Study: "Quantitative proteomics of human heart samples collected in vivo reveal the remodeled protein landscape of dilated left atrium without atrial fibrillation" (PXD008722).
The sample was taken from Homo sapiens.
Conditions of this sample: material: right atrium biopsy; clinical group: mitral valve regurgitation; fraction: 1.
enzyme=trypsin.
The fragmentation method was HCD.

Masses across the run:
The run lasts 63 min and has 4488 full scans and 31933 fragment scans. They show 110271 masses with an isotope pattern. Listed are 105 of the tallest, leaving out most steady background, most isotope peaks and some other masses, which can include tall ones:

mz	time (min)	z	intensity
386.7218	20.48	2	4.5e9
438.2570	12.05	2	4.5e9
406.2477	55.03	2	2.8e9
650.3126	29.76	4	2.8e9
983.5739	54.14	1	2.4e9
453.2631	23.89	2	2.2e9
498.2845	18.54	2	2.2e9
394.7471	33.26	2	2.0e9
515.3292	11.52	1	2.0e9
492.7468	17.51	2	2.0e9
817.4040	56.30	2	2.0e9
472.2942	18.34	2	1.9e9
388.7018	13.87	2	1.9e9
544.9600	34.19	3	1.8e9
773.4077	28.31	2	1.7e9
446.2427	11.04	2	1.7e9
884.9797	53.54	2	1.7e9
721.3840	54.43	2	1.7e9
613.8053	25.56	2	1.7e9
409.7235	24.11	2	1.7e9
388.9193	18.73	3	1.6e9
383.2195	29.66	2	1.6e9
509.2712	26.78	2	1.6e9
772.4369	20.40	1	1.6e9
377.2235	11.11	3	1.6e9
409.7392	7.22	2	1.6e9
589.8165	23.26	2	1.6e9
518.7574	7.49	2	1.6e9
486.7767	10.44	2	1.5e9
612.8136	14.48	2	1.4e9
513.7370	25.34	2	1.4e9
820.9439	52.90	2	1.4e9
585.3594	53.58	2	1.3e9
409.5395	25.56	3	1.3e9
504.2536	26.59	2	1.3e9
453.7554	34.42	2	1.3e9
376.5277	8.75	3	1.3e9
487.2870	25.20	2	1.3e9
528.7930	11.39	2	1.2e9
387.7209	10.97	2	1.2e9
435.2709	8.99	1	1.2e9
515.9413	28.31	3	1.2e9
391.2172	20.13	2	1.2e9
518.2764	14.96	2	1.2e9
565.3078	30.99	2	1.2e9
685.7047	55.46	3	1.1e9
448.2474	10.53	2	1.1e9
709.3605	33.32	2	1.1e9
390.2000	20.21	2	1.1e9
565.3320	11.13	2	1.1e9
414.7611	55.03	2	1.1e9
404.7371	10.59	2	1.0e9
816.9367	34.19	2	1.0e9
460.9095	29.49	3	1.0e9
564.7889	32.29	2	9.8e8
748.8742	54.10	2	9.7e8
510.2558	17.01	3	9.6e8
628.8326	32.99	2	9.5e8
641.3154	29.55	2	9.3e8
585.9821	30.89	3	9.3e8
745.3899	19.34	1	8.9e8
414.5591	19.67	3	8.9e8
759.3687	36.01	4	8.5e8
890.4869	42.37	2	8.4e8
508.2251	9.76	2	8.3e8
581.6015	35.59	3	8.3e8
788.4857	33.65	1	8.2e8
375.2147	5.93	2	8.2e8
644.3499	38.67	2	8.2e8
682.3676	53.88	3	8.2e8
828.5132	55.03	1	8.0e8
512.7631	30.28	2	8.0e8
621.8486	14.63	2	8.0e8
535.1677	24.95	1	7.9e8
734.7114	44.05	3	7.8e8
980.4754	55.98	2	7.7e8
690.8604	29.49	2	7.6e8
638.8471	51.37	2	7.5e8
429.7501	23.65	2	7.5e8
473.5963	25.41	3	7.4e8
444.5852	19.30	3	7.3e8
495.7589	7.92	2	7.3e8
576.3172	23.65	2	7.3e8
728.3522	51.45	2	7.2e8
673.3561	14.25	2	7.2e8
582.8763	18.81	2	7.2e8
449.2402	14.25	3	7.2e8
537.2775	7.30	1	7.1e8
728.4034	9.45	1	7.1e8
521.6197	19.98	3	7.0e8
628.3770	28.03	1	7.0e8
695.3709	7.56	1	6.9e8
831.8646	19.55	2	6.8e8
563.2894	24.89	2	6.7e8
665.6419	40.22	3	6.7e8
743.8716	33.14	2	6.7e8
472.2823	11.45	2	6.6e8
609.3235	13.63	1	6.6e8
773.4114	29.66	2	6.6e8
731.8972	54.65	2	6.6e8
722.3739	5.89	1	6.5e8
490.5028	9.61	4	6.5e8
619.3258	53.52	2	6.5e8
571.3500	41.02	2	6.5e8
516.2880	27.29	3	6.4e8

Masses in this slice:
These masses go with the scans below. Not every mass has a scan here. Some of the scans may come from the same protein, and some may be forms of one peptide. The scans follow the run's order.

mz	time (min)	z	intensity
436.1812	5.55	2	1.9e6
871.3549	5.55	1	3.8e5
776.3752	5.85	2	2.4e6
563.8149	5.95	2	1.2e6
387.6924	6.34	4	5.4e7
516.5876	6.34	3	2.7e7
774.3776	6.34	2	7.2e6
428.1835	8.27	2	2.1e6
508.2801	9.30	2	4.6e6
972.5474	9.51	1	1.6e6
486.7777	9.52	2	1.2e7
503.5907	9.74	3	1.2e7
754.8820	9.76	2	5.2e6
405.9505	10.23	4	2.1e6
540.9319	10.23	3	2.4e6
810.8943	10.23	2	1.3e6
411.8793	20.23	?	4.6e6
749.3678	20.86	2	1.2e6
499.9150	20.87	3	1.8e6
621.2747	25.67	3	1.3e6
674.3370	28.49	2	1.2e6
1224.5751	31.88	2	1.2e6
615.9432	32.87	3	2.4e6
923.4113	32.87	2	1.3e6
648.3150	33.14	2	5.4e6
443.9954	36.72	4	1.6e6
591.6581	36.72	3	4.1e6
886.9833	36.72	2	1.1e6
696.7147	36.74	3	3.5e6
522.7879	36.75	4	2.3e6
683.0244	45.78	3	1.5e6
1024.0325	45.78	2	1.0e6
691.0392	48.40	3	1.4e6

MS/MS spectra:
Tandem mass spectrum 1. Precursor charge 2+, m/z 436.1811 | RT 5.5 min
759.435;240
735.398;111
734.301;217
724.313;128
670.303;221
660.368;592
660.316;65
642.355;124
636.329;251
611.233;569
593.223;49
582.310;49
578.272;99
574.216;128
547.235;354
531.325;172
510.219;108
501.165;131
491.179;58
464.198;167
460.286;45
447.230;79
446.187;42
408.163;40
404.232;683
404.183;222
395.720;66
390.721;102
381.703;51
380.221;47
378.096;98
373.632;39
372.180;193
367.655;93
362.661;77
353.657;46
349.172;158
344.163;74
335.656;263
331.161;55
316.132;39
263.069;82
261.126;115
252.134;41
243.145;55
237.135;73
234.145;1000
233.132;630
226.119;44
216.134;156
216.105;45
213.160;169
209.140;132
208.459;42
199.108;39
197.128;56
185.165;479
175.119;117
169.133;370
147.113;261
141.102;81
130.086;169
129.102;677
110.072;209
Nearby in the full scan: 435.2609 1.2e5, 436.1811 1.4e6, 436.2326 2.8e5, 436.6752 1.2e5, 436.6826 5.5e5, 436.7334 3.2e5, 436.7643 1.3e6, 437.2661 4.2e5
Putative peptide: M[Oxidation]IM[Oxidation]DDSK
Estimated confidence: 99%
From: Neuropilin-1 (NRP1, O14786)
Annotation: 129.102 y1-18, 130.086 y1-17, 147.113 y1, 197.128 b2-64, 216.134 y2-18, 233.132 a2, 234.145 y2, 261.126 b2, 331.161 y3-18, 344.163 b3-64, 349.172 y3, 353.657 y6-18^2, 362.661 y6^2, 378.096 M[Oxidation]DD internal, 404.183 p-64^2, 408.163 b3, 446.187 y4-18, 464.198 y4, 491.179 IM[Oxidation]DD internal, 547.235 y5-64, 574.216 b5-64, 593.223 y5-18, 611.233 y5, 660.316 y6-64, 724.313 y6

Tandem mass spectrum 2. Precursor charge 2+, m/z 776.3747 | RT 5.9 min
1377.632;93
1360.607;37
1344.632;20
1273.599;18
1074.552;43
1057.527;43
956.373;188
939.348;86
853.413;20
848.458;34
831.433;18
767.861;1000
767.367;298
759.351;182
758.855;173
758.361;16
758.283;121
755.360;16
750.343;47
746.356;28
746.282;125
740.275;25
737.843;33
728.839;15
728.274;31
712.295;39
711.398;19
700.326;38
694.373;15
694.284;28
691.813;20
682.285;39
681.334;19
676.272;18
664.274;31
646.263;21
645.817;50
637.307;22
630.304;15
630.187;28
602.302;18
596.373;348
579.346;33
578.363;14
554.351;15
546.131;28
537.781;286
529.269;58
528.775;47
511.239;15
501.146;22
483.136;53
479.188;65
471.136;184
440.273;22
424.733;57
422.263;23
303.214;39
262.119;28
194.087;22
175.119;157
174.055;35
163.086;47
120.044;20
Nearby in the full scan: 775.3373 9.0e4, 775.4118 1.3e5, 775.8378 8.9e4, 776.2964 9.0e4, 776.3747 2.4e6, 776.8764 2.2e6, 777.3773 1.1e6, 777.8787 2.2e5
Putative peptide: W[Trp->Kynurenin]ASEPEHDHRKR
Estimated confidence: 90%
From: Cytochrome c1, heme protein, mitochondrial (CYC1, P08574)
Annotation: 163.086 a1, 175.119 y1, 262.119 b2, 303.214 y2, 422.263 HRK internal, 424.733 y6^2, 479.188 PEHD internal, 528.775 y8-18^2, 529.269 y8-17^2, 537.781 y8^2, 578.363 y4-18, 579.346 y4-17, 596.373 y4, 602.302 y9^2, 637.307 y10-17^2, 645.817 y10^2, 681.334 y11^2, 694.373 y5-17, 711.398 y5, 767.367 p-18^2, 767.861 p-17^2, 831.433 y6-17, 848.458 y6, 956.373 b8, 1057.527 y8-17, 1074.552 y8, 1273.599 y10-17, 1344.632 y11-17, 1360.607 b11-17, 1377.632 b11

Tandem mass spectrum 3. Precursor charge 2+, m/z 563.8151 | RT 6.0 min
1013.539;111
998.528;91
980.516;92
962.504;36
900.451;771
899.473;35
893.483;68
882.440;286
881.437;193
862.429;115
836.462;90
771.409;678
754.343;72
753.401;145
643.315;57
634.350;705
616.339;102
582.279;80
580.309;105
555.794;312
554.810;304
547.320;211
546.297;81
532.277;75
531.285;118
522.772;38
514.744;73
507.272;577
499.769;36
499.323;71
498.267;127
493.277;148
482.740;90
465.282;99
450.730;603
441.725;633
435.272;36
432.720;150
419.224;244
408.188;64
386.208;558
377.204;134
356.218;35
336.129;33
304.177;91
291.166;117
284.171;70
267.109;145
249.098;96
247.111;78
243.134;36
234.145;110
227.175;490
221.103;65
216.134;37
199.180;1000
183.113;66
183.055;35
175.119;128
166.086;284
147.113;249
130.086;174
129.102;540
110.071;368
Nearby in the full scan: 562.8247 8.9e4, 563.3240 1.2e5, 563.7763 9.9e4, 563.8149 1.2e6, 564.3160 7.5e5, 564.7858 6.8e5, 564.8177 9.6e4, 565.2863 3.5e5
Putative peptide: LLEHSKGAGSK
Estimated confidence: 99%
From: BAG family molecular chaperone regulator 2 (BAG2, O95816)
Annotation: 110.071 imm H, 129.102 y1-18, 130.086 y1-17, 147.113 y1, 199.180 a2, 216.134 y2-18, 227.175 b2, 234.145 y2, 243.134 LE internal, 249.098 EH-18 internal, 267.109 EH internal, 291.166 y3, 356.218 b3, 377.204 y8-18^2, 386.208 y8^2, 419.224 y5, 441.725 y9-18^2, 450.730 y9^2, 465.282 a4, 493.277 b4, 498.267 y10-18^2, 507.272 y10^2, 547.320 y6, 554.810 p-18^2, 580.309 b5, 616.339 y7-18, 634.350 y7, 753.401 y8-18, 771.409 y8, 836.462 b8, 882.440 y9-18, 893.483 b9, 900.451 y9, 962.504 b10-18, 980.516 b10, 1013.539 y10

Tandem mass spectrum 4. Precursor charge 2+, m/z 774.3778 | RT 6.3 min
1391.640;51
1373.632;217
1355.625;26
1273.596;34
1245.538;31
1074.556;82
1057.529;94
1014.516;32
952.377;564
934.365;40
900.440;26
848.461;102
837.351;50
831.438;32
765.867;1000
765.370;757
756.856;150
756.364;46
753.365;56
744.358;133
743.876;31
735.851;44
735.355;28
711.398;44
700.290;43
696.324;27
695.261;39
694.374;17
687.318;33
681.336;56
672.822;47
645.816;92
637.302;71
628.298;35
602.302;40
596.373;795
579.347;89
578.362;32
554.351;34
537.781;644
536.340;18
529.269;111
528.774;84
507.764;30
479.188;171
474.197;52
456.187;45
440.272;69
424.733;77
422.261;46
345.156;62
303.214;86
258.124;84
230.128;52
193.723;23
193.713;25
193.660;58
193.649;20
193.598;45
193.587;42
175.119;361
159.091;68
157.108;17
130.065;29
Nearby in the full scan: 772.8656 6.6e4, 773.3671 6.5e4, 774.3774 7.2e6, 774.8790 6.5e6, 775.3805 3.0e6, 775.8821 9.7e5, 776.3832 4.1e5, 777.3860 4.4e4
Against scan 2, the neutral mass is about 3.99 Da lighter. Shared peaks include that scan's y5, y6, y6^2, y8, y8^2, y9^2, y10^2 and y11^2. Shifted by that mass: that scan's b2 to 258.124, b8 to 952.377, b11 to 1373.632.
Putative peptide: WASEPEHDHRKR
Estimated confidence: 98%
From: Cytochrome c1, heme protein, mitochondrial (CYC1, P08574)
Annotation: 157.108 y1-18, 159.091 imm W, 175.119 y1, 230.128 a2, 258.124 b2, 303.214 y2, 345.156 b3, 422.261 HRK internal, 424.733 y6^2, 456.187 b4-18, 474.197 b4, 479.188 PEHD internal, 528.774 y8-18^2, 529.269 y8-17^2, 537.781 y8^2, 578.362 y4-18, 579.347 y4-17, 596.373 y4, 602.302 y9^2, 637.302 y10-17^2, 645.816 y10^2, 672.822 y11-17^2, 681.336 y11^2, 687.318 b11^2, 694.374 y5-17, 700.290 b6, 711.398 y5, 765.370 p-18^2, 765.867 p-17^2, 831.438 y6-17, 837.351 b7, 848.461 y6, 934.365 b8-18, 952.377 b8, 1057.529 y8-17, 1074.556 y8, 1245.538 b10, 1273.596 y10-17, 1355.625 b11-18, 1373.632 b11

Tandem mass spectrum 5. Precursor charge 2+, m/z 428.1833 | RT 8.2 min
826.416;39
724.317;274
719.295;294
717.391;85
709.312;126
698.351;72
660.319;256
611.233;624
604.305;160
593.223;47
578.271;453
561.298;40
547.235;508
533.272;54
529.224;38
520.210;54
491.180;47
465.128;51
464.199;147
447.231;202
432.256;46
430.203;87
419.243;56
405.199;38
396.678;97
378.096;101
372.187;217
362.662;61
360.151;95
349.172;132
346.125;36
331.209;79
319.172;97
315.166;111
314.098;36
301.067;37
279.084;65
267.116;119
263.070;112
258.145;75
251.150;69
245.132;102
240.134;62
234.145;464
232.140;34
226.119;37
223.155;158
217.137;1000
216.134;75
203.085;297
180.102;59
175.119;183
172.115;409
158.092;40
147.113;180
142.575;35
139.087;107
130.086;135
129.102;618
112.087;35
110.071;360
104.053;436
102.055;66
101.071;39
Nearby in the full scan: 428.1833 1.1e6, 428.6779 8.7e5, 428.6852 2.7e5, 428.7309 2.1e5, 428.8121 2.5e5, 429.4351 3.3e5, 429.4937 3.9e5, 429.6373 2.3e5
Compared with scan 1, the neutral mass is about 16.00 Da lighter. The peaks in common include that scan's y1, y2, y3, y4, y5, y6 and y6^2. Moved by the same mass: scan 1's b2 to 245.132.
Putative peptide: MIM[Oxidation]DDSK
Estimated confidence: 99%
From: Neuropilin-1 (NRP1, O14786)
Annotation: 104.053 imm M, 129.102 y1-18, 130.086 y1-17, 147.113 y1, 216.134 y2-18, 217.137 a2, 234.145 y2, 245.132 b2, 349.172 y3, 362.662 y6^2, 378.096 M[Oxidation]DD internal, 464.199 y4, 465.128 M[Oxidation]DDS internal, 491.180 IM[Oxidation]DD internal, 547.235 y5-64, 593.223 y5-18, 611.233 y5, 660.319 y6-64, 724.317 y6

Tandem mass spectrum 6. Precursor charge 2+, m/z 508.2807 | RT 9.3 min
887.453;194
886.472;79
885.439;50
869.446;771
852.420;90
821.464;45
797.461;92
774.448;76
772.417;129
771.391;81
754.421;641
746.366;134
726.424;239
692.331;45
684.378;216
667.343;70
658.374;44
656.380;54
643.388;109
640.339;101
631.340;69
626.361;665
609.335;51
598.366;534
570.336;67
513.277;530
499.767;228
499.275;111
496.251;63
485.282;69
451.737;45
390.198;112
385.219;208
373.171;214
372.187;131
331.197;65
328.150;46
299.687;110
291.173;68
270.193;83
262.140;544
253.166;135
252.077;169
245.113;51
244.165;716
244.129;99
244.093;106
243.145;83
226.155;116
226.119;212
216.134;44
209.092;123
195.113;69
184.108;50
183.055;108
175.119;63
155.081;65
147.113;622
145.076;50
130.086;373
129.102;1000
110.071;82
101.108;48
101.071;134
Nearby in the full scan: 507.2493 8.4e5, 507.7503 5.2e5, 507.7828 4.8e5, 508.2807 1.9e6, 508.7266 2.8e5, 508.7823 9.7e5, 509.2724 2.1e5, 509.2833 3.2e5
Putative peptide: IRDQIQDK
Estimated confidence: 99%
From: Nesprin-1 (SYNE1, Q8NF91)
Annotation: 101.071 imm Q, 101.108 imm K, 129.102 y1-18, 130.086 y1-17, 147.113 y1, 244.093 DQ internal, 244.129 y2-18, 245.113 y2-17, 253.166 b2-17, 262.140 y2, 270.193 b2, 372.187 y3-18, 373.171 y3-17, 385.219 b3, 390.198 y3, 451.737 y7^2, 485.282 a4, 496.251 b4-17, 499.275 p-18^2, 499.767 p-17^2, 513.277 b4, 598.366 a5, 609.335 b5-17, 626.361 b5, 631.340 y5, 726.424 a6, 746.366 y6, 754.421 b6, 852.420 b7-17, 869.446 b7, 885.439 y7-17

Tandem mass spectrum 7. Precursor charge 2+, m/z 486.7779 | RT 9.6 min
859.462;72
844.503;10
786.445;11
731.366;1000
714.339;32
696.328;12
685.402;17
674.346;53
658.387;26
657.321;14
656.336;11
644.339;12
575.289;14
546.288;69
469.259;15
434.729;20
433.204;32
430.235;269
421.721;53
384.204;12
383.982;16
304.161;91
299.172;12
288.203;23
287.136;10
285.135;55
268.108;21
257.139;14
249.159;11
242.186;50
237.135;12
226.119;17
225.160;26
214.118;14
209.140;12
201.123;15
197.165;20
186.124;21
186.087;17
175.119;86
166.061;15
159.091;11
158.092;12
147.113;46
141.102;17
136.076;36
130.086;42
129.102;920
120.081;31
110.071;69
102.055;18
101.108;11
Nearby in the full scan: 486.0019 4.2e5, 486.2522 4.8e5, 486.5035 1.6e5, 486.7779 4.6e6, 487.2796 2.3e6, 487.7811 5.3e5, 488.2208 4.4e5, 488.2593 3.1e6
Putative peptide: LKGQLEER
Estimated confidence: 99%
From: Isoform 4 of Leucine-rich repeat flightless-interacting protein 1 (LRRFIP1, Q32MZ4-4)
Annotation: 101.108 imm K, 102.055 imm E, 158.092 y1-17, 175.119 y1, 186.087 GQ internal, 186.124 KG internal, 225.160 b2-17, 242.186 b2, 287.136 y2-17, 299.172 GQL internal, 304.161 y2, 421.721 y7-17^2, 430.235 y7^2, 433.204 y3, 546.288 y4, 656.336 y5-18, 657.321 y5-17, 674.346 y5, 714.339 y6-17, 731.366 y6, 859.462 y7

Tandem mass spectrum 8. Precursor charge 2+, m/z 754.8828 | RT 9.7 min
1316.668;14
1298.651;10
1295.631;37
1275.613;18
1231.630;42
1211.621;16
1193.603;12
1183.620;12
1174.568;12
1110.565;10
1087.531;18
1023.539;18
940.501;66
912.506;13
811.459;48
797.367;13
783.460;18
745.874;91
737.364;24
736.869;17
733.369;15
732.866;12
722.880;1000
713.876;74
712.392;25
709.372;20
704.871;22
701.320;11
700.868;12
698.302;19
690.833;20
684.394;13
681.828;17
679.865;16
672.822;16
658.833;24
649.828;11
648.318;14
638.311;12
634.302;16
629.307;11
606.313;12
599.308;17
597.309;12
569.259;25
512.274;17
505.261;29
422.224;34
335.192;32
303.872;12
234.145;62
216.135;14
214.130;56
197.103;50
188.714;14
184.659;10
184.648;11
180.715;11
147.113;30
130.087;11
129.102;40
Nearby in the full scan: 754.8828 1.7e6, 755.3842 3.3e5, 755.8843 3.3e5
Putative peptide: GRPC[Carbamidomethyl]KIVEM[Oxidation]STSK
Estimated confidence: 99%
From: Eukaryotic translation initiation factor 5A-1 (EIF5A, P63241) (or a close relative)
Annotation: 129.102 y1-18, 130.087 y1-17, 147.113 y1, 197.103 b2-17, 214.130 b2, 216.135 y2-18, 234.145 y2, 335.192 y3, 422.224 y4, 505.261 y5-64, 569.259 y5, 599.308 b5, 629.307 b11-18^2, 634.302 y6-64, 638.311 b11^2, 648.318 y11^2, 672.822 b12-18^2, 681.828 b12^2, 684.394 a6, 698.302 y6, 712.392 b6, 722.880 p-64^2, 733.369 y7-64, 745.874 p-18^2, 783.460 a7, 797.367 y7, 811.459 b7, 912.506 a8, 940.501 b8, 1023.539 b9-64, 1087.531 b9, 1110.565 b10-64, 1174.568 b10, 1211.621 b11-64, 1231.630 y11-64, 1275.613 b11, 1295.631 y11, 1298.651 b12-64

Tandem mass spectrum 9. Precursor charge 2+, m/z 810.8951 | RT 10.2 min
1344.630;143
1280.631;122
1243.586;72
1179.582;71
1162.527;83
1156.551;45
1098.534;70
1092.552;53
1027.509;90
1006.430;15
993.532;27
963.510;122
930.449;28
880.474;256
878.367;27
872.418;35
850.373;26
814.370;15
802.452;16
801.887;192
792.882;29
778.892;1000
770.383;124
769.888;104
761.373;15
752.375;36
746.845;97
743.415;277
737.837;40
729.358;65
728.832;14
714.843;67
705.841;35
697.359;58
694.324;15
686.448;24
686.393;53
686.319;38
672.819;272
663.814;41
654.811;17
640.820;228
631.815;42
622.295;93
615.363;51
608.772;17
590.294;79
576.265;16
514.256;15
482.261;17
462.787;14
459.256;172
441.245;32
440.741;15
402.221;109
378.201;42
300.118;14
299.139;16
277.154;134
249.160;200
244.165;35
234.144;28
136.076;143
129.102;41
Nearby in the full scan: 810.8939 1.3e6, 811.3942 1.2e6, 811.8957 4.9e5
Putative peptide: YLTSEM[Oxidation]HGARPGASK
Estimated confidence: 99%
From: von Willebrand factor (VWF, P04275)
Annotation: 129.102 y1-18, 136.076 imm Y, 234.144 y2, 249.160 a2, 277.154 b2, 378.201 b3, 440.741 y9^2, 441.245 y5-18, 459.256 y5, 482.261 y10-64^2, 514.256 y10^2, 576.265 b5-18, 590.294 y12-64^2, 622.295 y12^2, 640.820 y13-64^2, 663.814 y13-18^2, 672.819 y13^2, 686.393 y7, 694.324 b13^2, 697.359 y14-64^2, 728.832 b14-18^2, 729.358 y14^2, 737.837 b14^2, 743.415 y8, 778.892 p-64^2, 801.887 p-18^2, 814.370 b7-64, 850.373 a7, 878.367 b7, 880.474 y9, 963.510 y10-64, 1006.430 b9, 1027.509 y10, 1092.552 y11-64, 1098.534 b10-64, 1156.551 y11, 1162.527 b10, 1179.582 y12-64, 1243.586 y12, 1280.631 y13-64, 1344.630 y13

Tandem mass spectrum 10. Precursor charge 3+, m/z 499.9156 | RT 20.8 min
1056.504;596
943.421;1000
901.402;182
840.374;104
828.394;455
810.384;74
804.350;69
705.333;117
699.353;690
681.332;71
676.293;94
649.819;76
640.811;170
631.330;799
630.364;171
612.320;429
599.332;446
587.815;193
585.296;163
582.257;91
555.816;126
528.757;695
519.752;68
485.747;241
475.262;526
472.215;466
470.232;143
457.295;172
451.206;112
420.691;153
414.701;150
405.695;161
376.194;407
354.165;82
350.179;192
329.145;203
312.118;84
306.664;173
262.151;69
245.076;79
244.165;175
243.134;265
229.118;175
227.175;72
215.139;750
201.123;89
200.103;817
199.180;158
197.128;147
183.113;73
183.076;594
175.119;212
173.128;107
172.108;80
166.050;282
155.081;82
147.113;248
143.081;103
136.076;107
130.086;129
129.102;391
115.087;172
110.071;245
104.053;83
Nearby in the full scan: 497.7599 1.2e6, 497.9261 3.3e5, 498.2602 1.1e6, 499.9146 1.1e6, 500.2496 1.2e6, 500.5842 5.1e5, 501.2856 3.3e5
Putative peptide: AQEILDESHVNSR
Estimated confidence: 99%
From: Nesprin-1 (SYNE1, Q8NF91)
Annotation: 110.071 imm H, 172.108 a2, 175.119 y1, 183.076 b2-17, 199.180 IL-28 internal, 200.103 b2, 201.123 LD-28 internal, 215.139 EI-28 internal, 227.175 IL internal, 229.118 LD internal, 243.134 EI internal, 245.076 DE internal, 262.151 y2, 306.664 y5^2, 312.118 b3-17, 329.145 b3, 350.179 y6^2, 376.194 y3, 405.695 y7-18^2, 414.701 y7^2, 472.215 y8^2, 475.262 y4, 519.752 y9-18^2, 528.757 y9^2, 585.296 y10^2, 612.320 y5, 640.811 y11-18^2, 649.819 y11^2, 699.353 y6, 705.333 y12-17^2, 810.384 y7-18, 828.394 y7, 943.421 y8, 1056.504 y9

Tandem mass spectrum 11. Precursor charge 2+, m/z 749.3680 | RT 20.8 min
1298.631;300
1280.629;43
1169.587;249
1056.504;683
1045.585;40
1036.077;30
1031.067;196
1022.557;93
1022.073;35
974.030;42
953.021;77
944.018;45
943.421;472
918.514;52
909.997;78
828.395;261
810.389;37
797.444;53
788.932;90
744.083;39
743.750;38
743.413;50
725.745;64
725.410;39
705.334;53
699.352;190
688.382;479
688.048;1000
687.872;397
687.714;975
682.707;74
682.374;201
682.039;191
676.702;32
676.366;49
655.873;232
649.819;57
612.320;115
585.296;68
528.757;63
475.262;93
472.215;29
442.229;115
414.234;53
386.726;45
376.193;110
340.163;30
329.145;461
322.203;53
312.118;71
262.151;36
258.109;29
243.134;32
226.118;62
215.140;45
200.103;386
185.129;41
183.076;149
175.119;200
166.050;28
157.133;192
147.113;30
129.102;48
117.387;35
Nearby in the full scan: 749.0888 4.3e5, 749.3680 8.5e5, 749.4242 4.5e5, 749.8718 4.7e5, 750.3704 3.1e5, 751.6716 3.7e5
Same neutral mass as scan 10, in a different charge state and at about the same time. Recurring here: that scan's y6, y7, y8, y8^2, y9, y9^2, y10^2 and y11^2.
Putative peptide: AQEILDESHVNSR
Estimated confidence: 99%
From: Nesprin-1 (SYNE1, Q8NF91)
Annotation: 175.119 y1, 183.076 b2-17, 200.103 b2, 215.140 EI-28 internal, 243.134 EI internal, 258.109 QE internal, 262.151 y2, 312.118 b3-17, 329.145 b3, 376.193 y3, 414.234 a4, 442.229 b4, 472.215 y8^2, 475.262 y4, 528.757 y9^2, 585.296 y10^2, 612.320 y5, 649.819 y11^2, 699.352 y6, 705.334 y12-17^2, 810.389 y7-18, 828.395 y7, 943.421 y8, 1056.504 y9, 1169.587 y10, 1280.629 y11-18, 1298.631 y11

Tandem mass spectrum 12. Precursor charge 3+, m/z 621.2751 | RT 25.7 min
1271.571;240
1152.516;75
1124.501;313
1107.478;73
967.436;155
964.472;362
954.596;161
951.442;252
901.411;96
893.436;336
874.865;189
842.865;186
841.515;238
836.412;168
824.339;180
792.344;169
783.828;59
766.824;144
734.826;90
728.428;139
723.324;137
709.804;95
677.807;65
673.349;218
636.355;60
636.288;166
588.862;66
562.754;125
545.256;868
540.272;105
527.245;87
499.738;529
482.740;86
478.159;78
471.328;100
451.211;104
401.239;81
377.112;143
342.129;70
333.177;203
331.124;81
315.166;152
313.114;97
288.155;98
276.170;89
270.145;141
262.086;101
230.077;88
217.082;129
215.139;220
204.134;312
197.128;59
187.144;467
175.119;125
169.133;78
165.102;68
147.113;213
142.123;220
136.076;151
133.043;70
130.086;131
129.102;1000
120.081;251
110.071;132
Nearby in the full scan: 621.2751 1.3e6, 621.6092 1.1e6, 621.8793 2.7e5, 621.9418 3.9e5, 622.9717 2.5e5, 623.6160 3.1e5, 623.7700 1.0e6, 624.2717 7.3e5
Putative peptide: ITDNM[Oxidation]FC[Carbamidomethyl]AGYKPDEGK
Estimated confidence: 99%
From: Prothrombin (F2, P00734)
Annotation: 120.081 imm F, 129.102 y1-18, 130.086 y1-17, 133.043 imm C(cam), 136.076 imm Y, 147.113 y1, 187.144 a2, 197.128 b2-18, 204.134 y2, 215.139 b2, 217.082 TD internal, 230.077 DN internal, 262.086 NM[Oxidation] internal, 313.114 TDN-18 internal, 315.166 y3-18, 331.124 TDN internal, 333.177 y3, 342.129 PDE internal, 377.112 DNM[Oxidation] internal, 478.159 TDNM[Oxidation] internal, 482.740 y9^2, 527.245 y5-18, 545.256 y5, 562.754 y10^2, 636.288 y11^2, 673.349 y6, 677.807 y12-64^2, 709.804 y12^2, 734.826 y13-64^2, 766.824 y13^2, 792.344 y14-64^2, 824.339 y14^2, 836.412 y7, 842.865 y15-64^2, 874.865 y15^2, 893.436 y8, 964.472 y9, 1107.478 y10-17, 1124.501 y10, 1271.571 y11

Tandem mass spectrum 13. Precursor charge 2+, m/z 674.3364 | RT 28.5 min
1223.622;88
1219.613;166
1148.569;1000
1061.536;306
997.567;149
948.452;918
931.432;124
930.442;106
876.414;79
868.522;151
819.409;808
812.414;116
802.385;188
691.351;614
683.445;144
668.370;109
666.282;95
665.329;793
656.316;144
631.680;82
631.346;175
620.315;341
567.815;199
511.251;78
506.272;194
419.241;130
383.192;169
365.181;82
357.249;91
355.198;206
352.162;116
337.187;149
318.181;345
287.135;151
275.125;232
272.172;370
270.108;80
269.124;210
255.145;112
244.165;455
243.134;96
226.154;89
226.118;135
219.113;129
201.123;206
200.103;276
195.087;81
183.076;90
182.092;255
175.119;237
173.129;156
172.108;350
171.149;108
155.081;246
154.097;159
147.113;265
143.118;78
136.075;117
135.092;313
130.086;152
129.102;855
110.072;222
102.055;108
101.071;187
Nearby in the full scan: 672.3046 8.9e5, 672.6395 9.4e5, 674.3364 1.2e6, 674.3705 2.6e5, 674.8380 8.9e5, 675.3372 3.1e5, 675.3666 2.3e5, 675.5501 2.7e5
Putative peptide: QASLEQANSFPR
Estimated confidence: 99%
From: Myc target protein 1 (MYCT1, Q8N699)
Annotation: 101.071 a1, 102.055 imm E, 172.108 a2, 173.129 SL-28 internal, 175.119 y1, 182.092 b2-18, 183.076 b2-17, 200.103 b2, 201.123 SL internal, 243.134 LE internal, 255.145 y2-17, 269.124 b3-18, 270.108 b3-17, 272.172 y2, 287.135 b3, 383.192 b4-17, 419.241 y3, 506.272 y4, 511.251 b5-18, 620.315 y5, 665.329 p-18^2, 691.351 y6, 802.385 y7-17, 819.409 y7, 930.442 y8-18, 931.432 y8-17, 948.452 y8, 1061.536 y9, 1148.569 y10, 1219.613 y11

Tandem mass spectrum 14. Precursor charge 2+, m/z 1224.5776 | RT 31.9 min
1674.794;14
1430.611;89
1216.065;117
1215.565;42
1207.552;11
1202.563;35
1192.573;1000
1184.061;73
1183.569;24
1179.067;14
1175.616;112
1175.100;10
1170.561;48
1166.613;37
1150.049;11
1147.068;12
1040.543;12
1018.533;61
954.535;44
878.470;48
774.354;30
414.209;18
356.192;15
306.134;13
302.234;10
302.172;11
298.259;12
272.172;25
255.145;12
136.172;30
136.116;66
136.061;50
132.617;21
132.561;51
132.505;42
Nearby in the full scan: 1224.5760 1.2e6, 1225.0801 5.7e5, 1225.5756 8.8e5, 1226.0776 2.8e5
Putative peptide: RQEC[Carbamidomethyl]SIPVC[Carbamidomethyl]GQDQVTVAM[Oxidation]TPR
Estimated confidence: 60%
From: Prothrombin (F2, P00734), if the peptide is right
Annotation: 255.145 y2-17, 272.172 y2, 356.192 y3-17, 414.209 b3, 774.354 b6, 954.535 y9-64, 1018.533 y9, 1192.573 p-64^2, 1215.565 p-18^2, 1216.065 p-17^2, 1430.611 b12, 1674.794 y15

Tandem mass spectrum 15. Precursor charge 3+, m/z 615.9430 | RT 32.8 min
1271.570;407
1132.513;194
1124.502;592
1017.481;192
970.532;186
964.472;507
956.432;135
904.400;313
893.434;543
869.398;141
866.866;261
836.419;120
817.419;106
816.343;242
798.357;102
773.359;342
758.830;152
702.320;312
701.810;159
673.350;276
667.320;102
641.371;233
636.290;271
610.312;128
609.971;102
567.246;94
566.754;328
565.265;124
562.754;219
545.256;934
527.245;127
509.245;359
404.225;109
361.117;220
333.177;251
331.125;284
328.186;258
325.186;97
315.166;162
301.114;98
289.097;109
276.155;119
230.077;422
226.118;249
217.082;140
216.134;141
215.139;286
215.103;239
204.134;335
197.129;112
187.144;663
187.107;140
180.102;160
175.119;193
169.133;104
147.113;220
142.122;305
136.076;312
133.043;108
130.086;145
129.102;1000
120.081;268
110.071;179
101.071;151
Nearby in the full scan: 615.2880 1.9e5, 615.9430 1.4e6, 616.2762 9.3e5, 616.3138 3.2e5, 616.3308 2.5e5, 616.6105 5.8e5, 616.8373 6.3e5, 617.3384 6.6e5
Relative to scan 12, this peptide measures about 16.00 Da lighter. The peaks in common include that scan's y6, y7, y8, y9, y10, y10^2, y11 and y11^2. Shifted by that mass, divided by the ion's charge: that scan's y12^2 to 701.810, y13^2 to 758.830, y14^2 to 816.343, y15^2 to 866.866.
Putative peptide: ITDNMFC[Carbamidomethyl]AGYKPDEGK
Estimated confidence: 99%
From: Prothrombin (F2, P00734)
Annotation: 120.081 imm F, 129.102 y1-18, 130.086 y1-17, 133.043 imm C(cam), 136.076 imm Y, 147.113 y1, 187.107 y2-17, 187.144 a2, 197.129 b2-18, 204.134 y2, 215.139 b2, 217.082 TD internal, 230.077 DN internal, 289.097 C[Carbamidomethyl]AG internal, 315.166 y3-18, 331.125 TDN internal, 333.177 y3, 361.117 DNM internal, 527.245 y5-18, 545.256 y5, 562.754 y10^2, 636.290 y11^2, 673.350 y6, 701.810 y12^2, 758.830 y13^2, 816.343 y14^2, 836.419 y7, 866.866 y15^2, 893.434 y8, 964.472 y9, 1124.502 y10, 1271.570 y11

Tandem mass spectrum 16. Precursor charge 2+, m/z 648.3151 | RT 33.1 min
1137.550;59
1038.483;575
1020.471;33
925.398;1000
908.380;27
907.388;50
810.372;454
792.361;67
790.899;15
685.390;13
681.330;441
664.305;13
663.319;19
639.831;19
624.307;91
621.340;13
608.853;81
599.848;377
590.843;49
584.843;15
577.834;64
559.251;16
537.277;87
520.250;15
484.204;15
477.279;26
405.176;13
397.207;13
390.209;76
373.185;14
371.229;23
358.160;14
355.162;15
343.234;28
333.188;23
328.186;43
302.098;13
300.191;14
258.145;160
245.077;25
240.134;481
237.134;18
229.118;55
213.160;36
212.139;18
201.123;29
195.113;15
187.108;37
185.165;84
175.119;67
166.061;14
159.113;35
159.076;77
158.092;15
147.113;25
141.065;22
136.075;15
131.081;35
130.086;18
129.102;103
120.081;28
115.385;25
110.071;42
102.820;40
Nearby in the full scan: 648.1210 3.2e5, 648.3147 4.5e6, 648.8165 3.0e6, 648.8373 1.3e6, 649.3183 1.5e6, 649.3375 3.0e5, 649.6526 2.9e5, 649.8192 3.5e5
Putative peptide: ASVLDEGSFGGTR
Estimated confidence: 99%
From: Isoform 4 of Leucine-rich repeat flightless-interacting protein 1 (LRRFIP1, Q32MZ4-4)
Annotation: 120.081 imm F, 131.081 a2, 141.065 b2-18, 158.092 y1-17, 159.076 b2, 159.113 SV-28 internal, 175.119 y1, 185.165 VL-28 internal, 187.108 SV internal, 201.123 LD-28 internal, 213.160 VL internal, 229.118 LD internal, 240.134 b3-18, 245.077 DE internal, 258.145 b3, 300.191 SVL internal, 302.098 DEG internal, 328.186 VLD internal, 333.188 y3, 343.234 a4, 358.160 LDE internal, 371.229 b4, 373.185 y4-17, 390.209 y4, 520.250 y5-17, 537.277 y5, 624.307 y6, 663.319 y7-18, 664.305 y7-17, 681.330 y7, 792.361 y8-18, 810.372 y8, 907.388 y9-18, 908.380 y9-17, 925.398 y9, 1020.471 b11, 1038.483 y10, 1137.550 y11

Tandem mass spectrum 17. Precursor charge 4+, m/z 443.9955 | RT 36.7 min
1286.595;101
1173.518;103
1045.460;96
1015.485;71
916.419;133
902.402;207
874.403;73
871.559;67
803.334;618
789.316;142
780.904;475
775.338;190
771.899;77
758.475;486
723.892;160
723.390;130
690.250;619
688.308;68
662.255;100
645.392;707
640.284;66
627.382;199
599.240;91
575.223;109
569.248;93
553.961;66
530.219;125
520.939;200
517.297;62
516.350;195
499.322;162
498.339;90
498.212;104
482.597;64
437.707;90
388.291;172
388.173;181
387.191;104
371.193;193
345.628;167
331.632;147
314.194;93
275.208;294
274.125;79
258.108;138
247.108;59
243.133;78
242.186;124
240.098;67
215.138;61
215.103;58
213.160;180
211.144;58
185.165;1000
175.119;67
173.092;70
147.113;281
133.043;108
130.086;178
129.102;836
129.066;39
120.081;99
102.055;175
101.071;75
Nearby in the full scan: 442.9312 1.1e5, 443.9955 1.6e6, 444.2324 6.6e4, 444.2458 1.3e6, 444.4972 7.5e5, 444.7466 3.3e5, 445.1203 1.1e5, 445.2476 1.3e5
Putative peptide: LVDEREC[Carbamidomethyl]LLEQIKK
Estimated confidence: 99%
From: Isoform 4 of Leucine-rich repeat flightless-interacting protein 1 (LRRFIP1, Q32MZ4-4)
Annotation: 101.071 imm Q, 102.055 imm E, 129.102 y1-18, 130.086 y1-17, 133.043 imm C(cam), 147.113 y1, 185.165 a2, 213.160 b2, 215.103 VD internal, 215.138 LE-28 internal, 240.098 EQ-18 internal, 242.186 IK internal, 243.133 LE internal, 258.108 EQ internal, 275.208 y2, 314.194 y5-18^2, 371.193 LEQ internal, 388.291 y3, 482.597 y11^3, 498.339 y4-18, 499.322 y4-17, 516.350 y4, 520.939 y12^3, 530.219 DERE internal, 553.961 y13^3, 575.223 EREC[Carbamidomethyl] internal, 627.382 y5-18, 645.392 y5, 723.390 y11^2, 723.892 y11^2 13C, 758.475 y6, 771.899 y12-18^2, 780.904 y12^2, 871.559 y7, 874.403 a7, 902.402 b7, 1015.485 b8

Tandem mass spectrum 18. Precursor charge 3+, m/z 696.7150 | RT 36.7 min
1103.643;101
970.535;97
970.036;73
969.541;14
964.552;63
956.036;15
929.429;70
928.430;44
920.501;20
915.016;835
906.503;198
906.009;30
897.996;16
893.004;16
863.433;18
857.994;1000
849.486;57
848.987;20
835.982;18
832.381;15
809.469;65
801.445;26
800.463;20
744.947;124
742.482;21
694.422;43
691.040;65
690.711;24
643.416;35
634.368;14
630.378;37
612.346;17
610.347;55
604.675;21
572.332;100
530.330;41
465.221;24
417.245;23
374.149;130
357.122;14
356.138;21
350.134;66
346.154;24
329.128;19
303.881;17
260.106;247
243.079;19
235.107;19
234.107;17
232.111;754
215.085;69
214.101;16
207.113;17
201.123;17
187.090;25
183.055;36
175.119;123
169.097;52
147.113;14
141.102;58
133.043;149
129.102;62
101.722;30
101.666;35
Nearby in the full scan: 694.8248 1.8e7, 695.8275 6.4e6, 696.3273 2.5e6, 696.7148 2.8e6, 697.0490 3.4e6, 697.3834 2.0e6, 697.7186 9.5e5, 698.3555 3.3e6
Putative peptide: C[Carbamidomethyl]VNPETKRPYTVILIER
Estimated confidence: 99%
From: Ribosome maturation protein SBDS (SBDS, Q9Y3A5)
Annotation: 133.043 a1, 175.119 y1, 201.123 TV internal, 232.111 a2, 260.106 b2, 346.154 a3, 356.138 b3-18, 357.122 b3-17, 374.149 b3, 417.245 y3, 530.330 y4, 572.332 y14^3, 610.347 y15^3, 612.346 PETKR internal, 630.378 y10^2, 643.416 y5, 690.711 p-18^3, 691.040 p-17^3, 694.422 y11^2, 742.482 y6, 744.947 y12^2, 800.463 y13-18^2, 809.469 y13^2, 848.987 y14-18^2, 849.486 y14-17^2, 857.994 y14^2, 906.009 y15-18^2, 906.503 y15-17^2, 915.016 y15^2, 956.036 y16-17^2, 964.552 y16^2, 1103.643 y9

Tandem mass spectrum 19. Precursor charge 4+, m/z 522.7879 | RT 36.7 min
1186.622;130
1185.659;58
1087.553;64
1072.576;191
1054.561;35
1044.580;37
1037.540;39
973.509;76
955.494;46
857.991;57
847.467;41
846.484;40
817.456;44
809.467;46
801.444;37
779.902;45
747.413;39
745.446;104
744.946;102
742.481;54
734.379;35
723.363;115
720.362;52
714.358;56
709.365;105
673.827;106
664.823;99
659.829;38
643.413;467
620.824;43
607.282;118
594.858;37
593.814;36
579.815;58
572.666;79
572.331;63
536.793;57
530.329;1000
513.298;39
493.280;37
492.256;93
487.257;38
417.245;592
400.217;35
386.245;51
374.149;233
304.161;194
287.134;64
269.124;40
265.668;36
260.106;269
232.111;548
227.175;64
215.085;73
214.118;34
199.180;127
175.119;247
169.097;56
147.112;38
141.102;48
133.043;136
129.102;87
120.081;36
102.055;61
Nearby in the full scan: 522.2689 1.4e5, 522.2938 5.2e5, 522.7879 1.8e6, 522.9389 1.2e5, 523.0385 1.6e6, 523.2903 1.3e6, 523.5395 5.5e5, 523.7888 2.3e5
The same neutral mass as scan 18, in a different charge state and at about the same time. The peaks in common include that scan's y3, y4, y5, y6, y12^2, y13^2, y14^2 and y14^3.
Putative peptide: C[Carbamidomethyl]VNPETKRPYTVILIER
Estimated confidence: 99%
From: Ribosome maturation protein SBDS (SBDS, Q9Y3A5)
Annotation: 102.055 imm E, 133.043 a1, 175.119 y1, 199.180 IL-28 internal, 214.118 VN internal, 227.175 IL internal, 232.111 a2, 260.106 b2, 265.668 y4^2, 287.134 y2-17, 304.161 y2, 374.149 b3, 400.217 y3-17, 417.245 y3, 513.298 y4-17, 530.329 y4, 572.331 y14^3, 572.666 y14^3 13C, 643.413 y5, 664.823 b11-18^2, 673.827 b11^2, 714.358 b12-18^2, 723.363 b12^2, 742.481 y6, 744.946 y12^2, 745.446 y12^2 13C, 779.902 b13^2, 809.467 y13^2, 857.991 y14^2

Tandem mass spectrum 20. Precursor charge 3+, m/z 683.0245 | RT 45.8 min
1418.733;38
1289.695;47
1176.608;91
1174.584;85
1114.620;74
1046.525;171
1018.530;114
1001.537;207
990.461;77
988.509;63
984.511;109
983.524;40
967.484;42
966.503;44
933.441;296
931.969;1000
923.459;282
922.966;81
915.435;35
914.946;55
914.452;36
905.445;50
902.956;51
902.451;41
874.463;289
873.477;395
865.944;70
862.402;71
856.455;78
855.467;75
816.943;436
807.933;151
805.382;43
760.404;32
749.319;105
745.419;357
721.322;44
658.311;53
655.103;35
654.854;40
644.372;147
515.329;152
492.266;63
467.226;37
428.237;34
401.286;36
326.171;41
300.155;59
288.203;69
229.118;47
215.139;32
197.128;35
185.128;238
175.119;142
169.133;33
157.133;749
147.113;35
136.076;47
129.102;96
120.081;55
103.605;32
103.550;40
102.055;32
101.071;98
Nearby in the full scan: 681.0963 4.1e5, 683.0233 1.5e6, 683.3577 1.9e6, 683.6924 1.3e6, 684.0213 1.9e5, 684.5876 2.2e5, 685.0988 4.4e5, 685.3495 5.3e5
Putative peptide: ALDDSRFQIQQTENIIR
Estimated confidence: 99%
From: Nesprin-1 (SYNE1, Q8NF91)
Annotation: 101.071 imm Q, 102.055 imm E, 120.081 imm F, 157.133 a2, 175.119 y1, 185.128 b2, 229.118 LD internal, 288.203 y2, 300.155 b3, 401.286 y3, 428.237 y7-18^2, 467.226 b8^2, 492.266 y8-18^2, 515.329 y4, 644.372 y5, 658.311 b6, 745.419 y6, 805.382 b7, 807.933 y13-18^2, 816.943 y13^2, 855.467 y7-18, 856.455 y7-17, 865.944 y14-17^2, 873.477 y7, 874.463 y14^2, 905.445 a8, 915.435 b8-18, 922.966 y15-18^2, 923.459 y15-17^2, 931.969 y15^2, 933.441 b8, 983.524 y8-18, 984.511 y8-17, 988.509 y16^2, 1001.537 y8, 1018.530 a9, 1046.525 b9, 1114.620 y9, 1174.584 b10

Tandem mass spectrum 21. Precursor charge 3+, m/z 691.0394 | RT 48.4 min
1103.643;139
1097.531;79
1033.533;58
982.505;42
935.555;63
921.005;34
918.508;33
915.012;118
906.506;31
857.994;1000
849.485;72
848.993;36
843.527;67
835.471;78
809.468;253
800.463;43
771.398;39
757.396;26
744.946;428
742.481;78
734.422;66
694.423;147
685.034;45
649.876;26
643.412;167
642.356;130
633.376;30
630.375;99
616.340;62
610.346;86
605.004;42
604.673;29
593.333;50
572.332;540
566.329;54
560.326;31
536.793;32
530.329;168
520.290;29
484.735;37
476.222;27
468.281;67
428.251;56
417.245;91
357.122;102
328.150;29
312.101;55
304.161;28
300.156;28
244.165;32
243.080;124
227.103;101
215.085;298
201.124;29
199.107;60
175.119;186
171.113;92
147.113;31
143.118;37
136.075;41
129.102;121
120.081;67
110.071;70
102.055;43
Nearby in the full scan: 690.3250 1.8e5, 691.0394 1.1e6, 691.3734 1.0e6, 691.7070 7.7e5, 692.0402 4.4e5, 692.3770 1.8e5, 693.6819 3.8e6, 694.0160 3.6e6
Compared with scan 19, the neutral mass is about 17.03 Da lighter. Recurring here: scan 19's y3, y4, y5, y6, y12^2, y13^2, y14^2 and y14^3. Shifted by that mass, divided by the ion's charge: that scan's b2 to 243.080, b3 to 357.122, b13^2 to 771.398.
Putative peptide: C[Pyro-carbamidomethyl]VNPETKRPYTVILIER
Estimated confidence: 75%
From: Ribosome maturation protein SBDS (SBDS, Q9Y3A5), if the peptide is right
Annotation: 102.055 imm E, 136.075 imm Y, 175.119 y1, 199.107 PE-28 internal, 201.124 TV internal, 215.085 a2, 227.103 PE internal, 243.080 b2, 304.161 y2, 328.150 PET internal, 357.122 b3, 417.245 y3, 476.222 b8-17^2, 484.735 b8^2, 530.329 y4, 572.332 y14^3, 610.346 y15^3, 630.375 y10^2, 643.412 y5, 685.034 p-18^3, 694.423 y11^2, 742.481 y6, 744.946 y12^2, 771.398 b13^2, 800.463 y13-18^2, 809.468 y13^2, 843.527 y7, 848.993 y14-18^2, 849.485 y14-17^2, 857.994 y14^2, 906.506 y15-17^2, 915.012 y15^2, 1103.643 y9

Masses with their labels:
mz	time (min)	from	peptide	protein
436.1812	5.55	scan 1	M[Oxidation]IM[Oxidation]DDSK	NRP1
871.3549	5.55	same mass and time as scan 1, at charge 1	M[Oxidation]IM[Oxidation]DDSK	NRP1
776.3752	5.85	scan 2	W[Trp->Kynurenin]ASEPEHDHRKR	CYC1
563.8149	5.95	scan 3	LLEHSKGAGSK	BAG2
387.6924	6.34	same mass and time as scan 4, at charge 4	WASEPEHDHRKR	CYC1
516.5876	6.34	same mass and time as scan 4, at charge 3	WASEPEHDHRKR	CYC1
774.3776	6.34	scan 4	WASEPEHDHRKR	CYC1
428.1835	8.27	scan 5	MIM[Oxidation]DDSK	NRP1
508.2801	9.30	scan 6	IRDQIQDK	SYNE1
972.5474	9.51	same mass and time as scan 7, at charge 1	LKGQLEER	LRRFIP1
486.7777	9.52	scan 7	LKGQLEER	LRRFIP1
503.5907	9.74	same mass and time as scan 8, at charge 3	GRPC[Carbamidomethyl]KIVEM[Oxidation]STSK	EIF5A (or a close relative)
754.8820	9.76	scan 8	GRPC[Carbamidomethyl]KIVEM[Oxidation]STSK	EIF5A (or a close relative)
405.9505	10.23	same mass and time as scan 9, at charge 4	YLTSEM[Oxidation]HGARPGASK	VWF
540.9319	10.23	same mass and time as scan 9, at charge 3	YLTSEM[Oxidation]HGARPGASK	VWF
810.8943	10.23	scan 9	YLTSEM[Oxidation]HGARPGASK	VWF
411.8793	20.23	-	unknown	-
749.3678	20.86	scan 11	AQEILDESHVNSR	SYNE1
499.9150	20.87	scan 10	AQEILDESHVNSR	SYNE1
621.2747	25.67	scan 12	ITDNM[Oxidation]FC[Carbamidomethyl]AGYKPDEGK	F2
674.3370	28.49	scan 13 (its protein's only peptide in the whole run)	QASLEQANSFPR	MYCT1 (rests on one peptide)
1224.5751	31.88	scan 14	RQEC[Carbamidomethyl]SIPVC[Carbamidomethyl]GQDQVTVAM[Oxidation]TPR (uncertain)	F2, if the peptide is right
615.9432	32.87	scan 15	ITDNMFC[Carbamidomethyl]AGYKPDEGK	F2
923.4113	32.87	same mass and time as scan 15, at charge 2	ITDNMFC[Carbamidomethyl]AGYKPDEGK	F2
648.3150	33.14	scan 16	ASVLDEGSFGGTR	LRRFIP1
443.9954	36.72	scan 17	LVDEREC[Carbamidomethyl]LLEQIKK	LRRFIP1
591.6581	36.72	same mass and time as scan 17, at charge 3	LVDEREC[Carbamidomethyl]LLEQIKK	LRRFIP1
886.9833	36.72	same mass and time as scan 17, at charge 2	LVDEREC[Carbamidomethyl]LLEQIKK	LRRFIP1
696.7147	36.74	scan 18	C[Carbamidomethyl]VNPETKRPYTVILIER	SBDS
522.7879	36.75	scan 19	C[Carbamidomethyl]VNPETKRPYTVILIER	SBDS
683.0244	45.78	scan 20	ALDDSRFQIQQTENIIR	SYNE1
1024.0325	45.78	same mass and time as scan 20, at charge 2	ALDDSRFQIQQTENIIR	SYNE1
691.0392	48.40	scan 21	C[Pyro-carbamidomethyl]VNPETKRPYTVILIER (uncertain)	SBDS, if the peptide is right

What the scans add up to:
- Scans 6, 10, 11 and 20: 3 peptides of Nesprin-1 (SYNE1, Q8NF91). These scans cover residues 3662-3674, 5409-5416 and 8341-8357 of its 8797 residues.
- Scans 7, 16 and 17: 3 peptides of Isoform 4 of Leucine-rich repeat flightless-interacting protein 1 (LRRFIP1, Q32MZ4-4). These scans cover residues 164-176 and 493-514 of its 640 residues.